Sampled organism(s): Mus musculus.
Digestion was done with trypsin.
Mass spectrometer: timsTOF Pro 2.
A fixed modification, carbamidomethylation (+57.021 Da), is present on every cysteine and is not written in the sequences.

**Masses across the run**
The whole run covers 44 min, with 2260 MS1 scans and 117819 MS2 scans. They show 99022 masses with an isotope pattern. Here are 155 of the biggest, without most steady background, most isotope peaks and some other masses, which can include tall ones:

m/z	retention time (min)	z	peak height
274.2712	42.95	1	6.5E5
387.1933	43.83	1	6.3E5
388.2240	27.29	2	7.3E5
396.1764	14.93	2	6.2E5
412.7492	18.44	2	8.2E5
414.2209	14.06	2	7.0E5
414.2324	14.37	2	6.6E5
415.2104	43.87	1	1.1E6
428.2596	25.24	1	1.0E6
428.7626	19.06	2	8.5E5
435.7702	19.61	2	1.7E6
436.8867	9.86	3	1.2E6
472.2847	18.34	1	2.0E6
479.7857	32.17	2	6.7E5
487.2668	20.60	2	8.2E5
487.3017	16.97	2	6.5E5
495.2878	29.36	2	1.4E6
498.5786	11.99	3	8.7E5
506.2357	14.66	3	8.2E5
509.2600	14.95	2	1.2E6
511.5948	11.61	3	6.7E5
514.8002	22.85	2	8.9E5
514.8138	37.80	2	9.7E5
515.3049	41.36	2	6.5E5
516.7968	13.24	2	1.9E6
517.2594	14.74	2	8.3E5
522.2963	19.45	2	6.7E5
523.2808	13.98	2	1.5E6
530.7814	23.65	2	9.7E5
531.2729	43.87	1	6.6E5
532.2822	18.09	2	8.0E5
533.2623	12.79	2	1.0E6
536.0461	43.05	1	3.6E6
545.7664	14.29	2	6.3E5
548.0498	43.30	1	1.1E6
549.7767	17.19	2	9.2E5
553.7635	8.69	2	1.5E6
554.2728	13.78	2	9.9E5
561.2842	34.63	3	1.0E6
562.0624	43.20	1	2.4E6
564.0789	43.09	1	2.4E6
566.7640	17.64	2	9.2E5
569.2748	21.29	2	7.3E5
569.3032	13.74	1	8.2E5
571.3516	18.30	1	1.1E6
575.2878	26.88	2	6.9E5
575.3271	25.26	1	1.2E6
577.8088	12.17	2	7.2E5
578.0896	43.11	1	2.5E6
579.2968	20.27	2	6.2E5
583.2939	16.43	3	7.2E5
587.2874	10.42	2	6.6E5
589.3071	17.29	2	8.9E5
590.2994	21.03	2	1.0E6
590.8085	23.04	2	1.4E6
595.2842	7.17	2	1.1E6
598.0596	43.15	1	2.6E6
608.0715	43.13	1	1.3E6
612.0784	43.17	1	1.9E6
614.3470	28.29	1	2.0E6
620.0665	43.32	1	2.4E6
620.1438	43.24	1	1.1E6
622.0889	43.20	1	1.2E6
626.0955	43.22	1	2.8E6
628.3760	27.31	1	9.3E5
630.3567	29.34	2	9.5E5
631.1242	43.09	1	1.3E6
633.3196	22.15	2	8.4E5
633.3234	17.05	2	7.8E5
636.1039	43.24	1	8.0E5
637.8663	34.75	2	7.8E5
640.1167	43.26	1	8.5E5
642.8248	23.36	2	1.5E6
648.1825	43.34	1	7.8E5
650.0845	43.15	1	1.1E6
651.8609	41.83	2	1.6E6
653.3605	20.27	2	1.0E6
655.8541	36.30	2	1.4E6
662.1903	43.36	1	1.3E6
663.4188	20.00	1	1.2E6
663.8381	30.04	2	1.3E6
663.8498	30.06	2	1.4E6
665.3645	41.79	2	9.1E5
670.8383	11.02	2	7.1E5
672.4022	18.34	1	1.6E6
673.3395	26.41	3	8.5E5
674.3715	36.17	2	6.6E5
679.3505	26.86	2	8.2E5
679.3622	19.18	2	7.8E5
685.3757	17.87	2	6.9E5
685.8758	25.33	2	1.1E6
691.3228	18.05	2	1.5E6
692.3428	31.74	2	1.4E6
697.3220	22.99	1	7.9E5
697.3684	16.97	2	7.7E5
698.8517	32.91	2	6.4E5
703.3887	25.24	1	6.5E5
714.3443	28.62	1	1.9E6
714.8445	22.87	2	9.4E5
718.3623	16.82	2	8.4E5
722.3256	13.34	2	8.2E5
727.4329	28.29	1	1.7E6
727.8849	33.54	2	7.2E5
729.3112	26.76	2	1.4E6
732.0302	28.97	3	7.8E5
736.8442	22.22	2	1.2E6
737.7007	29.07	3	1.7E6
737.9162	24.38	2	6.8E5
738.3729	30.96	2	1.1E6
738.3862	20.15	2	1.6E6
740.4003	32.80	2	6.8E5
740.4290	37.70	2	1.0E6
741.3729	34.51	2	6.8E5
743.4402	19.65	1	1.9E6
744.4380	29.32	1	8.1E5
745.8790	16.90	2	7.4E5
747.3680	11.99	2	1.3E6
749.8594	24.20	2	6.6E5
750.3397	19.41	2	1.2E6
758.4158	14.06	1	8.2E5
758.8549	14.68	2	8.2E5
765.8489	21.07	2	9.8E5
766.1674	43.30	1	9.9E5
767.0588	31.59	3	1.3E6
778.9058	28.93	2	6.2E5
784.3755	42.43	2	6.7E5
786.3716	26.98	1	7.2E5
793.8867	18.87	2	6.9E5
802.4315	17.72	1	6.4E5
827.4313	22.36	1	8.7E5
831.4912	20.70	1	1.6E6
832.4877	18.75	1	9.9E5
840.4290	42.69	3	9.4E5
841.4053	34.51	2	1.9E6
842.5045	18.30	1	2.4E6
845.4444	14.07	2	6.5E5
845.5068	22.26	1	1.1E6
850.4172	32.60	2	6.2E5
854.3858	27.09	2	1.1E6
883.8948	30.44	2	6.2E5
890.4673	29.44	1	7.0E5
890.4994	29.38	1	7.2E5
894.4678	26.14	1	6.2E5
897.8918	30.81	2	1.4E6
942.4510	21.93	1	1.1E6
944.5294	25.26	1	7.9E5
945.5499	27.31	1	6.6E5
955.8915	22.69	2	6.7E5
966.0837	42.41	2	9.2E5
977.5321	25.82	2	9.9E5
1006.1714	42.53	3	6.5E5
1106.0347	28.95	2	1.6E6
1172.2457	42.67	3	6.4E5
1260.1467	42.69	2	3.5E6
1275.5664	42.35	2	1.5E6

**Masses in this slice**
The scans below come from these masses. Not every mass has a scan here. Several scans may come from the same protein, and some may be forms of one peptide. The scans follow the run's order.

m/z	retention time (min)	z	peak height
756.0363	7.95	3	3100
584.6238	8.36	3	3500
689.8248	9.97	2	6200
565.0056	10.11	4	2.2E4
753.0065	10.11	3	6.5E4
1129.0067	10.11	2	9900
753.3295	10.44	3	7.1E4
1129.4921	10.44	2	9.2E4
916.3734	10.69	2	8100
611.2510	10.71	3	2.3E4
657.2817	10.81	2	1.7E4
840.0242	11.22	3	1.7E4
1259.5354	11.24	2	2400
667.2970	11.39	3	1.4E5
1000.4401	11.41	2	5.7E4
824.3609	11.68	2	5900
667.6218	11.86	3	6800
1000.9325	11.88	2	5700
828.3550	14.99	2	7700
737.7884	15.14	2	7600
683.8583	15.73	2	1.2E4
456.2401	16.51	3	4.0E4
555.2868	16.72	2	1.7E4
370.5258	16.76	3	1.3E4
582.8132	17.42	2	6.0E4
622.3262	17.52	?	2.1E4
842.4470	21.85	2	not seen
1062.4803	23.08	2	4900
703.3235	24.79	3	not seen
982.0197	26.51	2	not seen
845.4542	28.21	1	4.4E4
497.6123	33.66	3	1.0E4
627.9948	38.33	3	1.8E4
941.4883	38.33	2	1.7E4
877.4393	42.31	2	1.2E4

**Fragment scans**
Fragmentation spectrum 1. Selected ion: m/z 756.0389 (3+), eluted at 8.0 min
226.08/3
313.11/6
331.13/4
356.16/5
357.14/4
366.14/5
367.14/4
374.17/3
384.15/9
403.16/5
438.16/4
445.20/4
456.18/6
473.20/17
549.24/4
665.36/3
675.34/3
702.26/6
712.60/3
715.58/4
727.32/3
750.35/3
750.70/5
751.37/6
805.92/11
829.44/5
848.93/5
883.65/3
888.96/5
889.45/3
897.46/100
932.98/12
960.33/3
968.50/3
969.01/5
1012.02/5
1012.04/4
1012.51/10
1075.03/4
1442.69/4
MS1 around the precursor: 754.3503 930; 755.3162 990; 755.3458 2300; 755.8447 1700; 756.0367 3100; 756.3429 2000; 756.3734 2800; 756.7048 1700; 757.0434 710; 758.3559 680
Suggested sequence: ENSAAPSPGRPQSASPAKEEQK (prob. 90%)
What each peak is: b(2)-H2O 226.08, b(3)-H2O 313.11, b(3) 331.13, int. QSAS 374.17, b(4)-H2O 384.15, a(5) 445.20, b(5)-NH3 456.18, b(5) 473.20, precursor-NH3+++ 750.35, y(7) 829.44, y(16)++ 848.93, y(17)-NH3++ 888.96, y(17)++ 897.46, y(18)++ 932.98, y(19)++ 968.50, y(19)++ isotope 969.01, y(20)++ 1012.02, y(20)++ isotope 1012.51

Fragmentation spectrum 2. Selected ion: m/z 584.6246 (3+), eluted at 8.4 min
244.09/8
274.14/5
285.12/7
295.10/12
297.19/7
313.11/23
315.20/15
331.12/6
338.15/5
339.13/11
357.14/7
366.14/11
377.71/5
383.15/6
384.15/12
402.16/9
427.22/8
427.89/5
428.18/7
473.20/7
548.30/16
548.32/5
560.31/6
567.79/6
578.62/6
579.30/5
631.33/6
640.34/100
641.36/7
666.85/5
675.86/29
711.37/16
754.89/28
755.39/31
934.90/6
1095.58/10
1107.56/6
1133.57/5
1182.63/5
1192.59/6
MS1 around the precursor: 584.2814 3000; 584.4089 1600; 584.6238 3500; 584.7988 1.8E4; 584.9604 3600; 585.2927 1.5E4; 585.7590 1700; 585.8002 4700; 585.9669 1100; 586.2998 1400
Against scan 1, the neutral mass is about 514.24 Da lighter. Shared peaks include that scan's b(3) and b(5). Moved by the same mass, divided by the ion's charge: scan 1's y(7) to 315.20 (y(3) here), y(17)++ to 640.34 (y(13)++ here), y(18)++ to 675.86 (y(14)++ here), y(19)++ to 711.37 (y(15)++ here), y(20)++ to 754.89 (y(16)++ here).
Suggested sequence: ENSAAPSPGRPQSASPAK (prob. 90%)
What each peak is: b(2) 244.09, y(3)-H2O 297.19, b(3)-H2O 313.11, y(3) 315.20, b(3) 331.12, b(4)-H2O 384.15, b(4) 402.16, b(5) 473.20, y(11)++ 548.30, y(6) 560.31, precursor-H2O+++ 578.62, y(13)-H2O++ 631.33, y(13)++ 640.34, y(14)-H2O++ 666.85, y(14)++ 675.86, y(15)++ 711.37, y(16)++ 754.89, y(16)++ isotope 755.39, y(11) 1095.58, y(12) 1182.63, b(12) 1192.59

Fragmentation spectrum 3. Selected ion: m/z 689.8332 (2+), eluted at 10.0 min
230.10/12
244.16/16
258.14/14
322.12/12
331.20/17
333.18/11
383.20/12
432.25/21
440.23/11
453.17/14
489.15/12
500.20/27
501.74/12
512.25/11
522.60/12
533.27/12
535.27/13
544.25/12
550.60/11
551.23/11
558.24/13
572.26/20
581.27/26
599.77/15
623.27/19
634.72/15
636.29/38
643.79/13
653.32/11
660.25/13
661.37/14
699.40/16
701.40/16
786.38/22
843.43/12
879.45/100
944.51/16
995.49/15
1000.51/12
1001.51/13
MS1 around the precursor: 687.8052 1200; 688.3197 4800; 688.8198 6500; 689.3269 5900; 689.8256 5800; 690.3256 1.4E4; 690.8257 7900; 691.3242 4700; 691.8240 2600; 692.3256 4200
Suggested sequence: GAAGGADPPTQPDPK (prob. 60%)
What each peak is: y(2) 244.16, y(8)++ 440.23, b(7) 500.20, y(12)-H2O++ 581.27, int. PPTQPD 636.29, y(8) 879.45

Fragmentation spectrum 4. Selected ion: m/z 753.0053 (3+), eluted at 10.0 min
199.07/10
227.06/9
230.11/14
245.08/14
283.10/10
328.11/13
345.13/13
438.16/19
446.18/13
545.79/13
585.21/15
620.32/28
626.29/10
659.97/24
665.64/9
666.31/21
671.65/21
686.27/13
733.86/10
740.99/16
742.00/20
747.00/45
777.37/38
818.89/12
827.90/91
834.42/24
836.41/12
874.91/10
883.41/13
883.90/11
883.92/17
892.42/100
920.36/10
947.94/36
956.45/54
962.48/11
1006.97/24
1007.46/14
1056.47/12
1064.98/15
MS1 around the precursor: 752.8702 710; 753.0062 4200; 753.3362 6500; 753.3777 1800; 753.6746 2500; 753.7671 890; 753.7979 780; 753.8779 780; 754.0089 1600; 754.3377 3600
Suggested sequence: EDTQETSFNDKQDVSEKEK (prob. 99%)
What each peak is: b(2)-H2O 227.06, b(2) 245.08, b(3)-H2O 328.11, y(9)++ 545.79, b(5)-H2O 585.21, y(5) 620.32, y(17)+++ 671.65, b(6)-H2O 686.27, y(12)++ 733.86, precursor-H2O+++ 747.00, y(13)++ 777.37, y(14)-H2O++ 818.89, y(14)++ 827.90, y(7) 834.42, y(15)-H2O++ 883.41, y(15)-NH3++ 883.92, y(15)++ 892.42, b(8)-H2O 920.36, y(16)-NH3++ 947.94, y(16)++ 956.45, y(8) 962.48, y(17)++ 1006.97

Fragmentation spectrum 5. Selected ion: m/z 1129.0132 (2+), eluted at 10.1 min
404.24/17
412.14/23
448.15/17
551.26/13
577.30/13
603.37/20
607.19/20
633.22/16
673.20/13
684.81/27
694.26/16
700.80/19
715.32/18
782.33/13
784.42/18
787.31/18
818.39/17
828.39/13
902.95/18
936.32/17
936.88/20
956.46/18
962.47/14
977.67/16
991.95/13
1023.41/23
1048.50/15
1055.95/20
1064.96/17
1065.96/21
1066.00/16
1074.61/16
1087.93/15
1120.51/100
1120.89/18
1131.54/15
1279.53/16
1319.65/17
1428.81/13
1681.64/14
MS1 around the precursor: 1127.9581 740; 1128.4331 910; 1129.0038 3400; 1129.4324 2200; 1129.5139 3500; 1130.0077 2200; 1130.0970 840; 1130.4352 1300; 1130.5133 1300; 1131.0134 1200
Suggested sequence: EDTQETSFNDKQDVSEKEK (prob. 90%)
What each peak is: y(3) 404.24, y(16)++ 956.46, y(8) 962.47, b(18)++ 1055.95, precursor-NH3++ 1120.51, y(11) 1319.65

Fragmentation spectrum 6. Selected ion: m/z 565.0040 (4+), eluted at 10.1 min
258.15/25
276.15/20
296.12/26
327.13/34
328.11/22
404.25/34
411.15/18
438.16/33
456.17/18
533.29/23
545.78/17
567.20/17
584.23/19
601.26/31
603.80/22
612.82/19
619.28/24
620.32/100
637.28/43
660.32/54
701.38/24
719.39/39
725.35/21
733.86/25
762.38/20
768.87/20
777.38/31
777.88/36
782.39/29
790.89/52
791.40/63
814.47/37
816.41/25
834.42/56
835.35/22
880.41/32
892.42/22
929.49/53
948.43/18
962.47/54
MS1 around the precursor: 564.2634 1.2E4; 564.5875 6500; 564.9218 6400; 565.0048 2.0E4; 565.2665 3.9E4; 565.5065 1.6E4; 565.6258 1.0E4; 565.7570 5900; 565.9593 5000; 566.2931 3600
The same neutral mass as scan 4, in a different charge state and at about the same time. The peaks in common include that scan's y(5), y(7), y(8), y(9)++, y(12)++, y(13)++ and y(15)++.
Suggested sequence: EDTQETSFNDKQDVSEKEK (prob. 99%)
What each peak is: y(2)-H2O 258.15, b(3)-H2O 328.11, y(3) 404.25, b(4)-H2O 456.17, y(4) 533.29, y(9)++ 545.78, y(5) 620.32, y(11)++ 660.32, y(6)-H2O 701.38, y(6) 719.39, y(12)-NH3++ 725.35, y(12)++ 733.86, y(13)-NH3++ 768.87, y(13)++ 777.38, y(13)++ isotope 777.88, y(7)-H2O 816.41, y(7) 834.42, y(15)++ 892.42, y(8) 962.47

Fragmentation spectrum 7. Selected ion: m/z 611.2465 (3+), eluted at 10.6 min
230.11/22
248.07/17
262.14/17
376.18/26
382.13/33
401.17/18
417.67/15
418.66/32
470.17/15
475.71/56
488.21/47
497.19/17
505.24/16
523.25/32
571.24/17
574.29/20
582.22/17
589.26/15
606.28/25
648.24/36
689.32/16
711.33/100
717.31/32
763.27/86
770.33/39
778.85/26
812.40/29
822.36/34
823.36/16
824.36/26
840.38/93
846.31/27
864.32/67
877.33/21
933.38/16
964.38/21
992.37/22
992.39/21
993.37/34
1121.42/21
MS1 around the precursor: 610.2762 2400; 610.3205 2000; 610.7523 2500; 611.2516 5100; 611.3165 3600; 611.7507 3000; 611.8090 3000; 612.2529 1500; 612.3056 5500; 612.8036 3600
Suggested sequence: DCSREDTQETSFNDK (prob. 99%)
What each peak is: a(2) 248.07, y(2) 262.14, y(3) 376.18, b(6)++ 382.13, int. RED 401.17, y(8)-H2O++ 475.71, int. SRED 488.21, y(4)-H2O 505.24, y(4) 523.25, b(5) 648.24, y(6) 711.33, b(6) 763.27, y(13)-NH3++ 770.33, y(13)++ 778.85, y(7)-H2O 822.36, y(7)-NH3 823.36, y(7) 840.38, b(7)-H2O 846.31, b(7) 864.32, a(8) 964.38, b(8) 992.37, b(9) 1121.42

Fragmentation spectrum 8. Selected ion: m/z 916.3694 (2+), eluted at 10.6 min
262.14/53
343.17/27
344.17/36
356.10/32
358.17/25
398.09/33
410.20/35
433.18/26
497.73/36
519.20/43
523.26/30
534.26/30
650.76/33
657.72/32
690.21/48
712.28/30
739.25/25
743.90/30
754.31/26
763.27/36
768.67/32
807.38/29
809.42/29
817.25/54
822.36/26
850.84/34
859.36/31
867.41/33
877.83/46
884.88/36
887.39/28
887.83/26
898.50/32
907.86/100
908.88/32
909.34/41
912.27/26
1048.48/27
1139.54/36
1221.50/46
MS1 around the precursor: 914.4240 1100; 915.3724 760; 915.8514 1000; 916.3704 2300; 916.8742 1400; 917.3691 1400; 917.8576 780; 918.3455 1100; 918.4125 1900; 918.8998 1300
Same neutral mass as scan 7, in a different charge state and at about the same time. Recurring here: scan 7's b(6), y(2) and y(4).
Suggested sequence: DCSREDTQETSFNDK (prob. 90%)
What each peak is: y(2) 262.14, y(3)-H2O 358.17, b(4) 519.20, y(4) 523.26, b(6) 763.27, y(7)-H2O 822.36, precursor-NH3++ 907.86

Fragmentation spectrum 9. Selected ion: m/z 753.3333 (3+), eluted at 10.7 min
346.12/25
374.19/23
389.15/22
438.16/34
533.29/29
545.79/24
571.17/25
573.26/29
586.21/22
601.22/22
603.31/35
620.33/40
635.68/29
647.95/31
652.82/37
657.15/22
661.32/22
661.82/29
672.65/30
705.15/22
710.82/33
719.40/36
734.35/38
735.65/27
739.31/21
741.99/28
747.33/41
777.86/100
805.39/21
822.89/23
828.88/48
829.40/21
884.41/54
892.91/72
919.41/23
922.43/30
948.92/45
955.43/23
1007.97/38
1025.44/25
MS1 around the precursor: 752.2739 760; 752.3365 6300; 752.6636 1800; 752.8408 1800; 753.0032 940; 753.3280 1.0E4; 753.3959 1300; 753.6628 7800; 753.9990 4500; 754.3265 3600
Relative to scan 4, this peptide measures about 0.98 Da heavier. The peaks in common include that scan's y(5) and y(9)++. Shifted by that mass, divided by the ion's charge: scan 4's y(12)++ to 734.35, y(13)++ to 777.86, y(15)++ to 892.91.
Suggested sequence: EDTQETSFN[Deamidated]DKQDVSEKEK (prob. 95%)
What each peak is: b(3) 346.12, y(4) 533.29, y(9)++ 545.79, b(5)-NH3 586.21, y(10)++ 603.31, y(5) 620.33, y(6) 719.40, y(12)++ 734.35, precursor-H2O+++ 747.33, y(13)++ 777.86, y(15)-NH3++ 884.41, y(15)++ 892.91

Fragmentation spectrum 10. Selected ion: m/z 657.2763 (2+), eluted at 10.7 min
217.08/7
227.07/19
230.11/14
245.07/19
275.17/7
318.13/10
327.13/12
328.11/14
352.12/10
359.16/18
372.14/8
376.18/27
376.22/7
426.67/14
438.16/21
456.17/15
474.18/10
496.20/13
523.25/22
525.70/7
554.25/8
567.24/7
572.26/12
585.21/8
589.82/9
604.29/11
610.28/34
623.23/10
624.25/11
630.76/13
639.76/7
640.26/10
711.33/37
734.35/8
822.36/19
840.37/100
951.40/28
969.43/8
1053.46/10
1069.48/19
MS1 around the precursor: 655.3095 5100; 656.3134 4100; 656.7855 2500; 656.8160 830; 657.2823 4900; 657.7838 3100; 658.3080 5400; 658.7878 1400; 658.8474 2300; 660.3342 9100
Against scan 7, this peptide measures about 518.18 Da lighter. The peaks in common include that scan's y(3), y(4), y(6) and y(7). Shifted by that mass: that scan's b(8) to 474.18 (b(4) here).
Suggested sequence: EDTQETSFNDK (prob. 99%)
What each peak is: b(2)-H2O 227.07, int. TQ 230.11, b(2) 245.07, a(3) 318.13, b(3)-H2O 328.11, y(3)-NH3 359.16, y(3) 376.18, b(4)-H2O 456.17, b(4) 474.18, y(4) 523.25, b(5)-H2O 585.21, y(5) 610.28, y(6) 711.33, y(7)-H2O 822.36, y(7) 840.37, y(8)-NH3 951.40, y(9) 1069.48

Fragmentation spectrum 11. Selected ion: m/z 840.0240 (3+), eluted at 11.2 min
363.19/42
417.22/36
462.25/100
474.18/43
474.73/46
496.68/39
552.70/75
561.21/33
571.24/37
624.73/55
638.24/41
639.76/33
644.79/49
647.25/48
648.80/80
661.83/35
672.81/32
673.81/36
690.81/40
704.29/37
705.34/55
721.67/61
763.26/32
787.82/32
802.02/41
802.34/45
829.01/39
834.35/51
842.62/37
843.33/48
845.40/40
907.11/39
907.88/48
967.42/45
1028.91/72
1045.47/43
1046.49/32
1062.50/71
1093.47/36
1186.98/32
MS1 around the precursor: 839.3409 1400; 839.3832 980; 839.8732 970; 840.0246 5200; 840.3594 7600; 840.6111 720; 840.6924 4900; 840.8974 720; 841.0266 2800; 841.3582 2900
Suggested sequence: DCSREDTQETSFNDKQDVSEK (prob. 99%)
What each peak is: y(3) 363.19, y(7)++ 417.22, y(4) 462.25, int. EDTQ 474.18, y(8)++ 474.73, b(8)++ 496.68, b(9)-NH3++ 552.70, b(9)++ 561.21, y(11)++ 648.80, y(12)-NH3++ 690.81, y(6) 705.34, b(6) 763.26, precursor-NH3+++ 834.35, b(14)++ 843.33, b(17)++ 1028.91, y(9)-NH3 1045.47, y(9) 1062.50

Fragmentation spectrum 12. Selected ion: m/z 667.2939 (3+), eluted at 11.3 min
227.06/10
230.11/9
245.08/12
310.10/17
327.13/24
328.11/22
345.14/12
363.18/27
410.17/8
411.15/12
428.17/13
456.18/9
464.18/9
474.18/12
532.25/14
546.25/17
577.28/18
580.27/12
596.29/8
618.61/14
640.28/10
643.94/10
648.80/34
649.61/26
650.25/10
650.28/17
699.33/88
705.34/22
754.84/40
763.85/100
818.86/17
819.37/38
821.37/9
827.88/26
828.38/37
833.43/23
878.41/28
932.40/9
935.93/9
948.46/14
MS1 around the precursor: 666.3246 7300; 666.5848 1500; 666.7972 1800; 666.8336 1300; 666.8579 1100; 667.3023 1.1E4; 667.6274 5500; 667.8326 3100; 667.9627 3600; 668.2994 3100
Relative to scan 6, the neutral mass is about 257.13 Da lighter. Shifted by that mass, divided by the ion's charge: scan 6's y(7) to 577.28 (y(5) here), y(8) to 705.34 (y(6) here), y(13)++ to 648.80 (y(11)++ here), y(15)++ to 763.85 (y(13)++ here).
Suggested sequence: EDTQETSFNDKQDVSEK (prob. 99%)
What each peak is: b(2)-H2O 227.06, int. TQ 230.11, b(2) 245.08, int. DTQ-H2O 327.13, b(3)-H2O 328.11, int. DTQ 345.14, y(3) 363.18, b(4)-H2O 456.18, int. SFND 464.18, b(4) 474.18, y(5) 577.28, y(10)-H2O++ 596.29, y(11)++ 648.80, y(12)++ 699.33, y(6) 705.34, y(13)-H2O++ 754.84, y(13)++ 763.85, y(14)-H2O++ 818.86, y(14)-NH3++ 819.37, y(14)++ 827.88, y(14)++ isotope 828.38, y(7) 833.43, y(15)++ 878.41, y(16)++ 935.93, y(8) 948.46

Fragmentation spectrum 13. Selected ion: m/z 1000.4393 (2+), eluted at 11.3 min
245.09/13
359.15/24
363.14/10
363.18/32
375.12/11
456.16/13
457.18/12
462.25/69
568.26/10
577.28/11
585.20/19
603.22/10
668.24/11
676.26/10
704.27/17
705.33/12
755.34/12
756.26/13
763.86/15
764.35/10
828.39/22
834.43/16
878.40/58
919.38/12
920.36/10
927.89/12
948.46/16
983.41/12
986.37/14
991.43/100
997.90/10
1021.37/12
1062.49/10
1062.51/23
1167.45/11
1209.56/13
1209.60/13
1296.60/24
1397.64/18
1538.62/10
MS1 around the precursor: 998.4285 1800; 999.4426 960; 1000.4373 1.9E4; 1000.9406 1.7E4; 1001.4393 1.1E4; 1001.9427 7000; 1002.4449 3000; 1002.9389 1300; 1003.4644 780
The same neutral mass as scan 12, in a different charge state and at about the same time. Shared peaks include that scan's y(3), y(5), y(6), y(8), y(13)++ and y(15)++.
Suggested sequence: EDTQETSFNDKQDVSEK (prob. 99%)
What each peak is: int. TQE 359.15, y(3) 363.18, b(4)-H2O 456.16, y(4) 462.25, y(5) 577.28, b(5)-H2O 585.20, b(5) 603.22, b(6) 704.27, y(6) 705.33, y(13)-NH3++ 755.34, y(13)++ 763.86, y(15)++ 878.40, b(8)-H2O 920.36, y(8) 948.46, precursor-H2O++ 991.43, y(9) 1062.51, b(10) 1167.45, y(10) 1209.56, y(11) 1296.60, y(12) 1397.64, b(13) 1538.62

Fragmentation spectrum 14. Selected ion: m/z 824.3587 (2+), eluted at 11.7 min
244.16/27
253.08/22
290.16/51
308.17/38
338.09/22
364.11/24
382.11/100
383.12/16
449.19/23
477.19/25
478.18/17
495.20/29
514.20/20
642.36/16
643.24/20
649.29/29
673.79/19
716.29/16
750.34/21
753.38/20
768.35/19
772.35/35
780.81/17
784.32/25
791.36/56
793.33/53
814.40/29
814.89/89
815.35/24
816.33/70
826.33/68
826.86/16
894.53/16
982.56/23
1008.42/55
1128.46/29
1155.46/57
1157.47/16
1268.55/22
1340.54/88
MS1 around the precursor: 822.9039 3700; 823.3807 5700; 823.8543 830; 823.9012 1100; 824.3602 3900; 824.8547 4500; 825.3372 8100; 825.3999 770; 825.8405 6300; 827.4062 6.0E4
Suggested sequence: no confident match

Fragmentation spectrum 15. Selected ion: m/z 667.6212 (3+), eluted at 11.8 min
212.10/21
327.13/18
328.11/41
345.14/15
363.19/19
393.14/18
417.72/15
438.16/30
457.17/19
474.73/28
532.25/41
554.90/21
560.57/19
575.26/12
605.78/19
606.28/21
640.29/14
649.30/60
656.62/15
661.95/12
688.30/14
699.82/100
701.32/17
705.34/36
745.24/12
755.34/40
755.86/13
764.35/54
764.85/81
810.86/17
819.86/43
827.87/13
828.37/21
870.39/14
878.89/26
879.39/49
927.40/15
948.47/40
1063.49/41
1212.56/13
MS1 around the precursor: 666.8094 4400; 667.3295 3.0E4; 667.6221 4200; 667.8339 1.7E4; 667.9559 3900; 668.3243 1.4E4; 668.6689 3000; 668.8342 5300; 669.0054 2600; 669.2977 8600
Compared with scan 13, the neutral mass is about 0.98 Da heavier. The peaks in common include scan 13's y(3), y(6) and y(8). Moved by the same mass, divided by the ion's charge: scan 13's y(9) to 1063.49, y(13)++ to 764.35, y(15)++ to 878.89.
Suggested sequence: EDTQETSFN[Deamidated]DKQDVSEK (prob. 99%)
What each peak is: int. DTQ-H2O 327.13, b(3)-H2O 328.11, int. DTQ 345.14, y(3) 363.19, y(8)++ 474.73, y(9)++ 532.25, y(10)++ 605.78, y(10)++ isotope 606.28, y(11)-H2O++ 640.29, y(11)++ 649.30, precursor-NH3+++ 661.95, y(12)++ 699.82, y(6) 705.34, y(13)-H2O++ 755.34, y(13)++ 764.35, y(13)++ isotope 764.85, y(14)-NH3++ 819.86, y(14)++ 828.37, y(15)-NH3++ 870.39, y(15)++ 878.89, y(15)++ isotope 879.39, y(16)-H2O++ 927.40, y(8) 948.47, y(9) 1063.49

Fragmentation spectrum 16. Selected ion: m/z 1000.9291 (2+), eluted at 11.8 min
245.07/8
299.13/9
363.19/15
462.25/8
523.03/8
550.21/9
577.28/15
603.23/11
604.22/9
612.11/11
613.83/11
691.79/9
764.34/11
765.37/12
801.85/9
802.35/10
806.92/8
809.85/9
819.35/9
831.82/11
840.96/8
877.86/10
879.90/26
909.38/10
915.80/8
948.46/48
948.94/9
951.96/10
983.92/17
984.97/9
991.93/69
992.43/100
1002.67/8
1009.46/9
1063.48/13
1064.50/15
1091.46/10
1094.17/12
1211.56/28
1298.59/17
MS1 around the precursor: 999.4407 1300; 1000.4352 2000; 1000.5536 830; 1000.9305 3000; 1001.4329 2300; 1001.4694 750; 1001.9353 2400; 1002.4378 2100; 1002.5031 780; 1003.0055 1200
The same neutral mass as scan 15, in a different charge state and at about the same time. Shared peaks include scan 15's y(3), y(8), y(9) and y(13)++.
Suggested sequence: EDTQETSFN[Deamidated]DKQDVSEK (prob. 95%)
What each peak is: b(2) 245.07, y(3) 363.19, y(4) 462.25, y(5) 577.28, b(5) 603.23, y(13)++ 764.34, y(8) 948.46, precursor-H2O++ 991.93, precursor-NH3++ 992.43, y(9) 1063.48

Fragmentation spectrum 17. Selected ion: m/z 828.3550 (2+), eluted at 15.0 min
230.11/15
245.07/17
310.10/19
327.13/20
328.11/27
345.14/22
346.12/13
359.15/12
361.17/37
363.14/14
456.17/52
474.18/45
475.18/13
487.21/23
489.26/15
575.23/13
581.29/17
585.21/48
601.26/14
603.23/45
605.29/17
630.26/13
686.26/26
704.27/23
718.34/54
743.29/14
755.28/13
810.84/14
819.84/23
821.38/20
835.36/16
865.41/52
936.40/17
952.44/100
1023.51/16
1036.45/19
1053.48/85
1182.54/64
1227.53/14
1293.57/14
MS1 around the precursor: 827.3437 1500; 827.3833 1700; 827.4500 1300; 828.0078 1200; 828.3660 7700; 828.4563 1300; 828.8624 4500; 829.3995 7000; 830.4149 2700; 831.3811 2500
Against scan 10, the neutral mass is about 342.16 Da heavier. Recurring here: that scan's b(2) and b(4). Shifted by that mass: scan 10's y(3) to 718.34 (y(6) here), y(4) to 865.41 (y(7) here), y(5) to 952.44 (y(8) here), y(6) to 1053.48 (y(9) here), y(7) to 1182.54 (y(10) here).
Suggested sequence: EDTQETSFNDKQDV (prob. 99%)
What each peak is: int. TQ 230.11, b(2) 245.07, b(3)-H2O 328.11, int. DTQ 345.14, b(3) 346.12, int. TQE 359.15, y(3) 361.17, b(4)-H2O 456.17, b(4) 474.18, int. DKQD 487.21, y(4) 489.26, a(5) 575.23, b(5)-H2O 585.21, b(5) 603.23, b(6)-H2O 686.26, b(6) 704.27, y(6) 718.34, precursor-NH3++ 819.84, y(7) 865.41, y(8) 952.44, y(9)-NH3 1036.45, y(9) 1053.48, y(10) 1182.54, y(11)-NH3 1293.57

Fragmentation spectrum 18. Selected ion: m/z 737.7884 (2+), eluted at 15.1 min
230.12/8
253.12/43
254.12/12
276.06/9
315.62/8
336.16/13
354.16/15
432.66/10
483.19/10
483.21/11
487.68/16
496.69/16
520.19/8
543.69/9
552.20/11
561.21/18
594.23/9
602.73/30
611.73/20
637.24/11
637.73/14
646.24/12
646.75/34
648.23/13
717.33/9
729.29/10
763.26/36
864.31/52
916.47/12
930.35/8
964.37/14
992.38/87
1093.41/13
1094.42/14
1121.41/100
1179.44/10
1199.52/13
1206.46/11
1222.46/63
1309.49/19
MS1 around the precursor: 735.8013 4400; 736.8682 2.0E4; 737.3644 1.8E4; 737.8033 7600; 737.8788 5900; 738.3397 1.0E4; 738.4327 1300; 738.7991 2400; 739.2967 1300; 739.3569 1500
Against scan 7, this peptide measures about 357.16 Da lighter. The peaks in common include that scan's b(5), b(6), b(7), b(8) and b(9). Moved by the same mass: scan 7's y(6) to 354.16 (y(3) here), y(7) to 483.21 (y(4) here).
Suggested sequence: DCSREDTQETSF (prob. 99%)
What each peak is: y(2) 253.12, b(2) 276.06, y(3)-H2O 336.16, y(3) 354.16, b(7)++ 432.66, y(4) 483.21, b(8)-H2O++ 487.68, b(8)++ 496.69, b(9)-H2O++ 552.20, b(9)++ 561.21, b(10)-H2O++ 602.73, b(10)++ 611.73, b(11)-H2O++ 646.24, b(11)-NH3++ 646.75, b(5) 648.23, precursor-NH3++ 729.29, b(6) 763.26, b(7) 864.31, a(8) 964.37, b(8) 992.38, a(9) 1093.41, a(9) isotope 1094.42, b(9) 1121.41, y(10) 1199.52, b(10) 1222.46, b(11) 1309.49

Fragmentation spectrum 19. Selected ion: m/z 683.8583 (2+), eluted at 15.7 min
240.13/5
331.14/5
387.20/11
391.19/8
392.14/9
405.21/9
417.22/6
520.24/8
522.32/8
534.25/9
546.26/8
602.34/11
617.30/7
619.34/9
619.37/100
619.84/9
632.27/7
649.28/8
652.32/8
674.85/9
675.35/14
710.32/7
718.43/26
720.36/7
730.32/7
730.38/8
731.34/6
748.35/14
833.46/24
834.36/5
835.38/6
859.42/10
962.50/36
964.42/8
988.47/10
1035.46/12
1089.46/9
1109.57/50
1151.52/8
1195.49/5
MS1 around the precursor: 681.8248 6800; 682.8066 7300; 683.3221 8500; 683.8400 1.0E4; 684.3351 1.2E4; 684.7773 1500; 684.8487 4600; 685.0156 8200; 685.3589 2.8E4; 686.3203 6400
Suggested sequence: EKFEDVPPHIR (prob. 99%)
What each peak is: b(2)-H2O 240.13, b(3)-H2O 387.20, int. FED 392.14, b(3) 405.21, y(4) 522.32, b(4) 534.25, y(5)-NH3 602.34, y(10)++ 619.34, y(5) 619.37, y(10)++ isotope 619.84, b(5) 649.28, precursor-H2O++ 674.85, precursor-NH3++ 675.35, y(6) 718.43, a(6) 720.36, b(6) 748.35, y(7) 833.46, y(8) 962.50, y(9) 1109.57

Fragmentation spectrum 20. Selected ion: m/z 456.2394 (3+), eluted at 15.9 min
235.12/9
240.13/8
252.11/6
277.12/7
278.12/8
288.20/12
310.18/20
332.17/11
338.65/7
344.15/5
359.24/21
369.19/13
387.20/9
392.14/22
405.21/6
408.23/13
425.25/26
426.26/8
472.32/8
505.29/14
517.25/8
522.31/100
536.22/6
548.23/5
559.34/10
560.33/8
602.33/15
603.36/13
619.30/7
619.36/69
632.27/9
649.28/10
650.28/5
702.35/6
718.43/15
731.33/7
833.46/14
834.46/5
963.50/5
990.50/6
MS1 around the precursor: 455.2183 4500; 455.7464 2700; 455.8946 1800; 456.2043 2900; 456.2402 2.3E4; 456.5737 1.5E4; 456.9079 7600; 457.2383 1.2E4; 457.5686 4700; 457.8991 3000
Same neutral mass as scan 19, at another charge and at about the same time. Recurring here: that scan's b(3), b(5), y(4), y(5), y(6) and y(7).
Suggested sequence: EKFEDVPPHIR (prob. 99%)
What each peak is: int. PH 235.12, b(2)-H2O 240.13, int. FE 277.12, y(2) 288.20, y(5)++ 310.18, int. PPH 332.17, b(3)-H2O 387.20, int. FED 392.14, b(3) 405.21, y(3)-NH3 408.23, y(3) 425.25, y(4)-NH3 505.29, y(4) 522.31, y(5)-NH3 602.33, y(5) 619.36, b(5) 649.28, y(6) 718.43, b(6)-NH3 731.33, y(7) 833.46

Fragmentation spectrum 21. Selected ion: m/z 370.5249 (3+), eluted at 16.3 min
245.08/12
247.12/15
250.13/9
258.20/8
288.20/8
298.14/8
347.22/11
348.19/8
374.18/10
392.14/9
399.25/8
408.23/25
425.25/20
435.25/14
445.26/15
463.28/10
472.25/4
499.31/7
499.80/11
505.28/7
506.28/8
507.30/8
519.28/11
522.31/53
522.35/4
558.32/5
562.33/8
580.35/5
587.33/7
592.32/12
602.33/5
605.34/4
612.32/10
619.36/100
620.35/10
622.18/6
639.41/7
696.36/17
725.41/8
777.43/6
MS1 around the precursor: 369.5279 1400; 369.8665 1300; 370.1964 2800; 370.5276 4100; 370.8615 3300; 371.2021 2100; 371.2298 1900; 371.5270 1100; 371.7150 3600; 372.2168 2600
Compared with scan 20, this peptide measures about 257.14 Da lighter. The peaks in common include scan 20's y(2), y(3), y(4) and y(5). Moved by the same mass: that scan's b(5) to 392.14 (b(3) here).
Suggested sequence: FEDVPPHIR (prob. 99%)
What each peak is: int. ED 245.08, y(2) 288.20, b(3) 392.14, y(3)-NH3 408.23, y(3) 425.25, int. PPHI 445.26, y(4)-NH3 505.28, y(4) 522.31, y(5)-NH3 602.33, y(5) 619.36

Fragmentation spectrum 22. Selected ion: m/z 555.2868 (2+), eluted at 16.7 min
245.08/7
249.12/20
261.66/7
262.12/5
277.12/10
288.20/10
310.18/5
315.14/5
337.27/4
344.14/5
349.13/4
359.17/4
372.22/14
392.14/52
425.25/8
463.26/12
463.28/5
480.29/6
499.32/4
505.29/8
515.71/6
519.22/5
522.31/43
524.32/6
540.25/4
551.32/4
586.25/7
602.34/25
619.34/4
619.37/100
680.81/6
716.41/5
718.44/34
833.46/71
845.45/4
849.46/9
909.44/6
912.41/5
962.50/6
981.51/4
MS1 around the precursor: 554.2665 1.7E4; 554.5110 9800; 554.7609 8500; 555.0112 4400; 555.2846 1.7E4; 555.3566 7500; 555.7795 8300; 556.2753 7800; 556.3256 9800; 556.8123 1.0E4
The same neutral mass as scan 21, at another charge and at about the same time. Shared peaks include scan 21's b(3), y(3), y(4) and y(5).
Suggested sequence: FEDVPPHIR (prob. 99%)
What each peak is: int. ED 245.08, a(2) 249.12, y(4)++ 261.66, b(2) 277.12, y(5)++ 310.18, int. EDV 344.14, b(3) 392.14, y(3) 425.25, y(4)-NH3 505.29, y(4) 522.31, y(5)-NH3 602.34, y(5) 619.37, y(6) 718.44, y(7) 833.46, y(8) 962.50

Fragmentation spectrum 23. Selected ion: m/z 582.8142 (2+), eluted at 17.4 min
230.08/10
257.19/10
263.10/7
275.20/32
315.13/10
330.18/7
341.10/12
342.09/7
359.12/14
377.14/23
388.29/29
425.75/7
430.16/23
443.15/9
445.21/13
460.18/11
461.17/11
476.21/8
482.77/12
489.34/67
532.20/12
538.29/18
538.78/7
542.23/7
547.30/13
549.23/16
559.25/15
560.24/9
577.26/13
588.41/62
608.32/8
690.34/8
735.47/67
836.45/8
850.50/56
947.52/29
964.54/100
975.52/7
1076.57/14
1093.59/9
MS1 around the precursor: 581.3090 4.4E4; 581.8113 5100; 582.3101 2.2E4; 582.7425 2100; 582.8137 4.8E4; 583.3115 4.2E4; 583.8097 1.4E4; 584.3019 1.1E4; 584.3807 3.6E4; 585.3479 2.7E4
Suggested sequence: AENEFVTVKK (prob. 90%)
What each peak is: y(2)-H2O 257.19, y(2) 275.20, b(3) 315.13, y(8)++ 482.77, y(9)-H2O++ 538.29, y(9)-NH3++ 538.78, y(9)++ 547.30, y(7) 850.50, y(8)-NH3 947.52, y(8) 964.54, y(9)-NH3 1076.57, y(9) 1093.59

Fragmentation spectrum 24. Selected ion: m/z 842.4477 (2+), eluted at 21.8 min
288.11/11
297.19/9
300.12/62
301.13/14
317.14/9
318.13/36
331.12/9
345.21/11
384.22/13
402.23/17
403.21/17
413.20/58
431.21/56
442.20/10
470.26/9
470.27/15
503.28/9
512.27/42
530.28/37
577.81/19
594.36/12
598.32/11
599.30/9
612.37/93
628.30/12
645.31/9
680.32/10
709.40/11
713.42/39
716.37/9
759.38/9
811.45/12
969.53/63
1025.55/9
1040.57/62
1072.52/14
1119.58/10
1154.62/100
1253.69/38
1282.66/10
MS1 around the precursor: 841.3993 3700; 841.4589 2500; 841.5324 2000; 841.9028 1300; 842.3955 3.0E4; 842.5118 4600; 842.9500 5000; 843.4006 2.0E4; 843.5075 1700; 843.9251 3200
Suggested sequence: SETLVNAQQTPLGTPK (prob. 99%)
What each peak is: b(3)-H2O 300.12, b(3) 318.13, y(3) 345.21, y(4)-H2O 384.22, y(4) 402.23, b(4)-H2O 413.20, b(4) 431.21, b(5)-H2O 512.27, b(5) 530.28, y(11)++ 577.81, y(6)-H2O 594.36, y(6) 612.37, y(7) 713.42, y(9) 969.53, y(10) 1040.57, b(10) 1072.52, y(11) 1154.62, y(12) 1253.69, b(12) 1282.66

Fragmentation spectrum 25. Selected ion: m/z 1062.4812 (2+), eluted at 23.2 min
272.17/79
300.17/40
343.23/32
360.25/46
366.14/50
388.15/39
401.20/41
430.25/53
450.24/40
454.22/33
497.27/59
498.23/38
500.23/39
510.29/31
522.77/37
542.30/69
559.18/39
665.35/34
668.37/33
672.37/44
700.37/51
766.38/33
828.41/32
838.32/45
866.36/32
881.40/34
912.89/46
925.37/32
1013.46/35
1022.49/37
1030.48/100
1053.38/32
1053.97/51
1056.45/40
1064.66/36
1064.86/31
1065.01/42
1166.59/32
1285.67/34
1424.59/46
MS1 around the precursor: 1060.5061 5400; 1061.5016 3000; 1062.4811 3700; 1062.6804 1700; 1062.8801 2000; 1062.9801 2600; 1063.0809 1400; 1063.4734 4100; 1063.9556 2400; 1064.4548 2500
Suggested sequence: WLLEGTPSSASEGDEDM[Oxidation]RK (prob. 90%)
What each peak is: a(2) 272.17, b(2) 300.17, y(3) 450.24, b(4) 542.30, a(6) 672.37, b(6) 700.37, y(7) 866.36, y(17)++ 912.89, precursor-CH4SO++ 1030.48, precursor-NH3++ 1053.97, y(13) 1424.59

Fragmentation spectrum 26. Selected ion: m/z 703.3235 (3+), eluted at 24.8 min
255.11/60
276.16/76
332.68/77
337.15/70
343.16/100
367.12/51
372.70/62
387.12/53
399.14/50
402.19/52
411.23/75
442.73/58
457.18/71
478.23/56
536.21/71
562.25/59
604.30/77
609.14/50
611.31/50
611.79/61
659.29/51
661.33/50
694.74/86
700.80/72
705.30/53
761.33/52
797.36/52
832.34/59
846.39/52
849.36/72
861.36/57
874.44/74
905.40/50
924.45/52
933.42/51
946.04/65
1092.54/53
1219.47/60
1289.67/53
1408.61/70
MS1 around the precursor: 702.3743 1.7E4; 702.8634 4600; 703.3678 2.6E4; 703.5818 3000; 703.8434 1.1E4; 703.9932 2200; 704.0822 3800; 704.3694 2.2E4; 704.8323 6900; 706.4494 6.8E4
Suggested sequence: WLLEGTPSSASEGDEDMRK (prob. 60%)
What each peak is: y(13) 1408.61

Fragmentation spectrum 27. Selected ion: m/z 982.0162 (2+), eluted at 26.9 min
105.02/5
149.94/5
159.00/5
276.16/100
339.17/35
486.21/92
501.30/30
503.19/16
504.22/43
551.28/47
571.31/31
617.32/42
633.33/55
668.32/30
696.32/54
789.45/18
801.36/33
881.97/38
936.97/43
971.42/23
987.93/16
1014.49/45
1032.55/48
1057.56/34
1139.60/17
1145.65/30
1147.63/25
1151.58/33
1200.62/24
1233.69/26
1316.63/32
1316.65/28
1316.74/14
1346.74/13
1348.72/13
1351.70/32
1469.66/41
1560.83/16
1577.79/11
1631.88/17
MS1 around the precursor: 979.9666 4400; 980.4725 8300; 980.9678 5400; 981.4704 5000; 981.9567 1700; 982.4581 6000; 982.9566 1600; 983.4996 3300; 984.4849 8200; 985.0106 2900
Suggested sequence: TTEATLNSLGISEELKEK (prob. 90%)
What each peak is: y(2) 276.16, b(5)-H2O 486.21, b(5) 504.22, b(6) 617.32, b(8)-NH3 801.36, y(9) 1032.55, y(10) 1145.65, y(12) 1346.74, y(14) 1560.83, y(15) 1631.88

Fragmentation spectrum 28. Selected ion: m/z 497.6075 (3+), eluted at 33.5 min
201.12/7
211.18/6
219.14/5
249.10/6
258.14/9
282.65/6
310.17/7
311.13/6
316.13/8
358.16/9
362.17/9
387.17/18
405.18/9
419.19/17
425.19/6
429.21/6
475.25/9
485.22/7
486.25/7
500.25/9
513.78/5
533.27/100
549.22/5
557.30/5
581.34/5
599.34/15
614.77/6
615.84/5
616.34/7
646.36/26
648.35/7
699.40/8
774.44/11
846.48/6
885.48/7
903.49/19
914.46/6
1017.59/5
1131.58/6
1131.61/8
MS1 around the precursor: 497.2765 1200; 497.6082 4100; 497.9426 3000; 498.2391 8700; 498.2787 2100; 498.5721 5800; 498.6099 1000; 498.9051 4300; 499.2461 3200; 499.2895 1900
Suggested sequence: no peptide assigned

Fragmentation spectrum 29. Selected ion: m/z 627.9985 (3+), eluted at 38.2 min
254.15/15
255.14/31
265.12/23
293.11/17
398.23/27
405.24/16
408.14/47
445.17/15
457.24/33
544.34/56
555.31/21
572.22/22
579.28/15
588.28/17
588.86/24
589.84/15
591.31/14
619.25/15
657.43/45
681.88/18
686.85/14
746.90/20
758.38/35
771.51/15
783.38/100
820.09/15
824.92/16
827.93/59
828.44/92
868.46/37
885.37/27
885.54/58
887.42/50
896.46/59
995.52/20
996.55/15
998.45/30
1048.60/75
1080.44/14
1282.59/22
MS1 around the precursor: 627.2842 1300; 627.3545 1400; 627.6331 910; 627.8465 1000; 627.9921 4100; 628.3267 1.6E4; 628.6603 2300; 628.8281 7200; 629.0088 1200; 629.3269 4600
Suggested sequence: NIYEDAKYDIIGNILK (prob. 99%)
What each peak is: int. YED 408.14, y(5) 544.34, y(10)++ 588.86, y(6) 657.43, y(12)++ 681.88, y(14)++ 827.93, y(14)++ isotope 828.44, y(8) 885.54, y(9) 1048.60

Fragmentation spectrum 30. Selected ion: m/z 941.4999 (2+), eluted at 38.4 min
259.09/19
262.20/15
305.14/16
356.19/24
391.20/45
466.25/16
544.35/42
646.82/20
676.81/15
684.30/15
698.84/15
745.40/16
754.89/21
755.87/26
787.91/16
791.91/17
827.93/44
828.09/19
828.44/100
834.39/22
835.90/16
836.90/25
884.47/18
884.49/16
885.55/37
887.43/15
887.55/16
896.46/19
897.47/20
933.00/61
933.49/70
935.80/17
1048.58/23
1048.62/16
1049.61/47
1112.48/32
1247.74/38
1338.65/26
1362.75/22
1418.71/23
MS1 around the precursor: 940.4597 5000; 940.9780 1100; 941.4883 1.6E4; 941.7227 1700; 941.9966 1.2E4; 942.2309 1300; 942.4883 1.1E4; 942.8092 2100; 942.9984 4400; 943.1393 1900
The same neutral mass as scan 29, at another charge and at about the same time. Shared peaks include that scan's y(5), y(8), y(9) and y(14)++.
Suggested sequence: NIYEDAKYDIIGNILK (prob. 99%)
What each peak is: b(3) 391.20, y(5) 544.35, y(14)++ 827.93, b(7) 834.39, y(15)++ 884.47, y(8) 885.55, precursor-NH3++ 933.00, y(9) 1048.62, b(9) 1112.48, y(11) 1247.74, b(11) 1338.65, y(12) 1362.75

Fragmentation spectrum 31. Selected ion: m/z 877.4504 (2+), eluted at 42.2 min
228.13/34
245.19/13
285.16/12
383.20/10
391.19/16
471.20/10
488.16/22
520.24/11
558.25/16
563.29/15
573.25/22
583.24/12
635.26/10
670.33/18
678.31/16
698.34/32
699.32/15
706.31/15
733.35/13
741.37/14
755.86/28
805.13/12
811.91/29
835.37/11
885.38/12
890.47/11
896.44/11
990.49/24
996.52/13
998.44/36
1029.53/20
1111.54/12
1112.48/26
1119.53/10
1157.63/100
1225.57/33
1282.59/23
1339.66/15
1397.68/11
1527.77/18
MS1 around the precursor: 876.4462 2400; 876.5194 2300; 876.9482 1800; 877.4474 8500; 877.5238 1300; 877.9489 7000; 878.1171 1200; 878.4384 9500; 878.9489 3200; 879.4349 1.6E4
Suggested sequence: NIYEDAKYDIIGNIL (prob. 99%)
What each peak is: b(2) 228.13, y(2) 245.19, int. IGN 285.16, b(3) 391.19, b(4) 520.24, b(5) 635.26, a(6) 678.31, b(12)++ 698.34, b(6) 706.31, b(14)++ 811.91, b(9) 1112.48, b(10) 1225.57

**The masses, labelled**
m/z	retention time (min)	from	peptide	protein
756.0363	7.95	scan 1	ENSAAPSPGRPQSASPAKEEQK	Palm
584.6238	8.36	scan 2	ENSAAPSPGRPQSASPAK	Palm
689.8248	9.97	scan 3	GAAGGADPPTQPDPK (uncertain)	Axl, if the peptide is right
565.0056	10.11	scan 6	EDTQETSFNDKQDVSEKEK	Ngp
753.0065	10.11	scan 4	EDTQETSFNDKQDVSEKEK	Ngp
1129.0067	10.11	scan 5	EDTQETSFNDKQDVSEKEK	Ngp
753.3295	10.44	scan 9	EDTQETSFN[Deamidated]DKQDVSEKEK	Ngp
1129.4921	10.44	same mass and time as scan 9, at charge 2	EDTQETSFN[Deamidated]DKQDVSEKEK	Ngp
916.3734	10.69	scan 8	DCSREDTQETSFNDK	Ngp
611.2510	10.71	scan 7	DCSREDTQETSFNDK	Ngp
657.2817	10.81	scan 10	EDTQETSFNDK	Ngp
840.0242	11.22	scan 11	DCSREDTQETSFNDKQDVSEK	Ngp
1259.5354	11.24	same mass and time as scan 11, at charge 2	DCSREDTQETSFNDKQDVSEK	Ngp
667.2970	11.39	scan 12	EDTQETSFNDKQDVSEK	Ngp
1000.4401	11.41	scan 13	EDTQETSFNDKQDVSEK	Ngp
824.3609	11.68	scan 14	unlabelled	-
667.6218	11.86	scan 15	EDTQETSFN[Deamidated]DKQDVSEK	Ngp
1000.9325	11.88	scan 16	EDTQETSFN[Deamidated]DKQDVSEK	Ngp
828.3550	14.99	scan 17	EDTQETSFNDKQDV	Ngp
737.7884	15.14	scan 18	DCSREDTQETSF	Ngp
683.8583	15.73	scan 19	EKFEDVPPHIR	Ngp
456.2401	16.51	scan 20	EKFEDVPPHIR	Ngp
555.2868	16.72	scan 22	FEDVPPHIR	Ngp
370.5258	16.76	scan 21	FEDVPPHIR	Ngp
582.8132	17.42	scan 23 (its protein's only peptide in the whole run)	AENEFVTVKK	Krt6b (or a close relative), a contaminant (rests on one peptide)
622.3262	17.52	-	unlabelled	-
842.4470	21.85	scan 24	SETLVNAQQTPLGTPK	Palm
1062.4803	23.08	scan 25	WLLEGTPSSASEGDEDM[Oxidation]RK	Palm
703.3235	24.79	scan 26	WLLEGTPSSASEGDEDMRK (uncertain)	Palm, if the peptide is right
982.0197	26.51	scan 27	TTEATLNSLGISEELKEK	Axl
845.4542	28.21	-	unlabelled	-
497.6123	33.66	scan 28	unlabelled	-
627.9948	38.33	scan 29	NIYEDAKYDIIGNILK	Ngp
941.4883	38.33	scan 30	NIYEDAKYDIIGNILK	Ngp
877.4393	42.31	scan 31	NIYEDAKYDIIGNIL	Ngp

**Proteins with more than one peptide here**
- Scans 1, 2, 24 and 25: 4 peptides of Paralemmin-1 (Palm, Q9Z0P4). These scans cover residues 54-72 and 110-147 of its 383 residues. Scan 26 may belong here too.
- Scans 4, 5, 6, 7, 8, 9, 10, 11, 12, 13, 15, 16, 17, 18, 19, 20, 21, 22, 29, 30 and 31: 11 peptides of Neutrophilic granule protein (Ngp, O08692). These scans cover residues 118-165 of its 167 residues.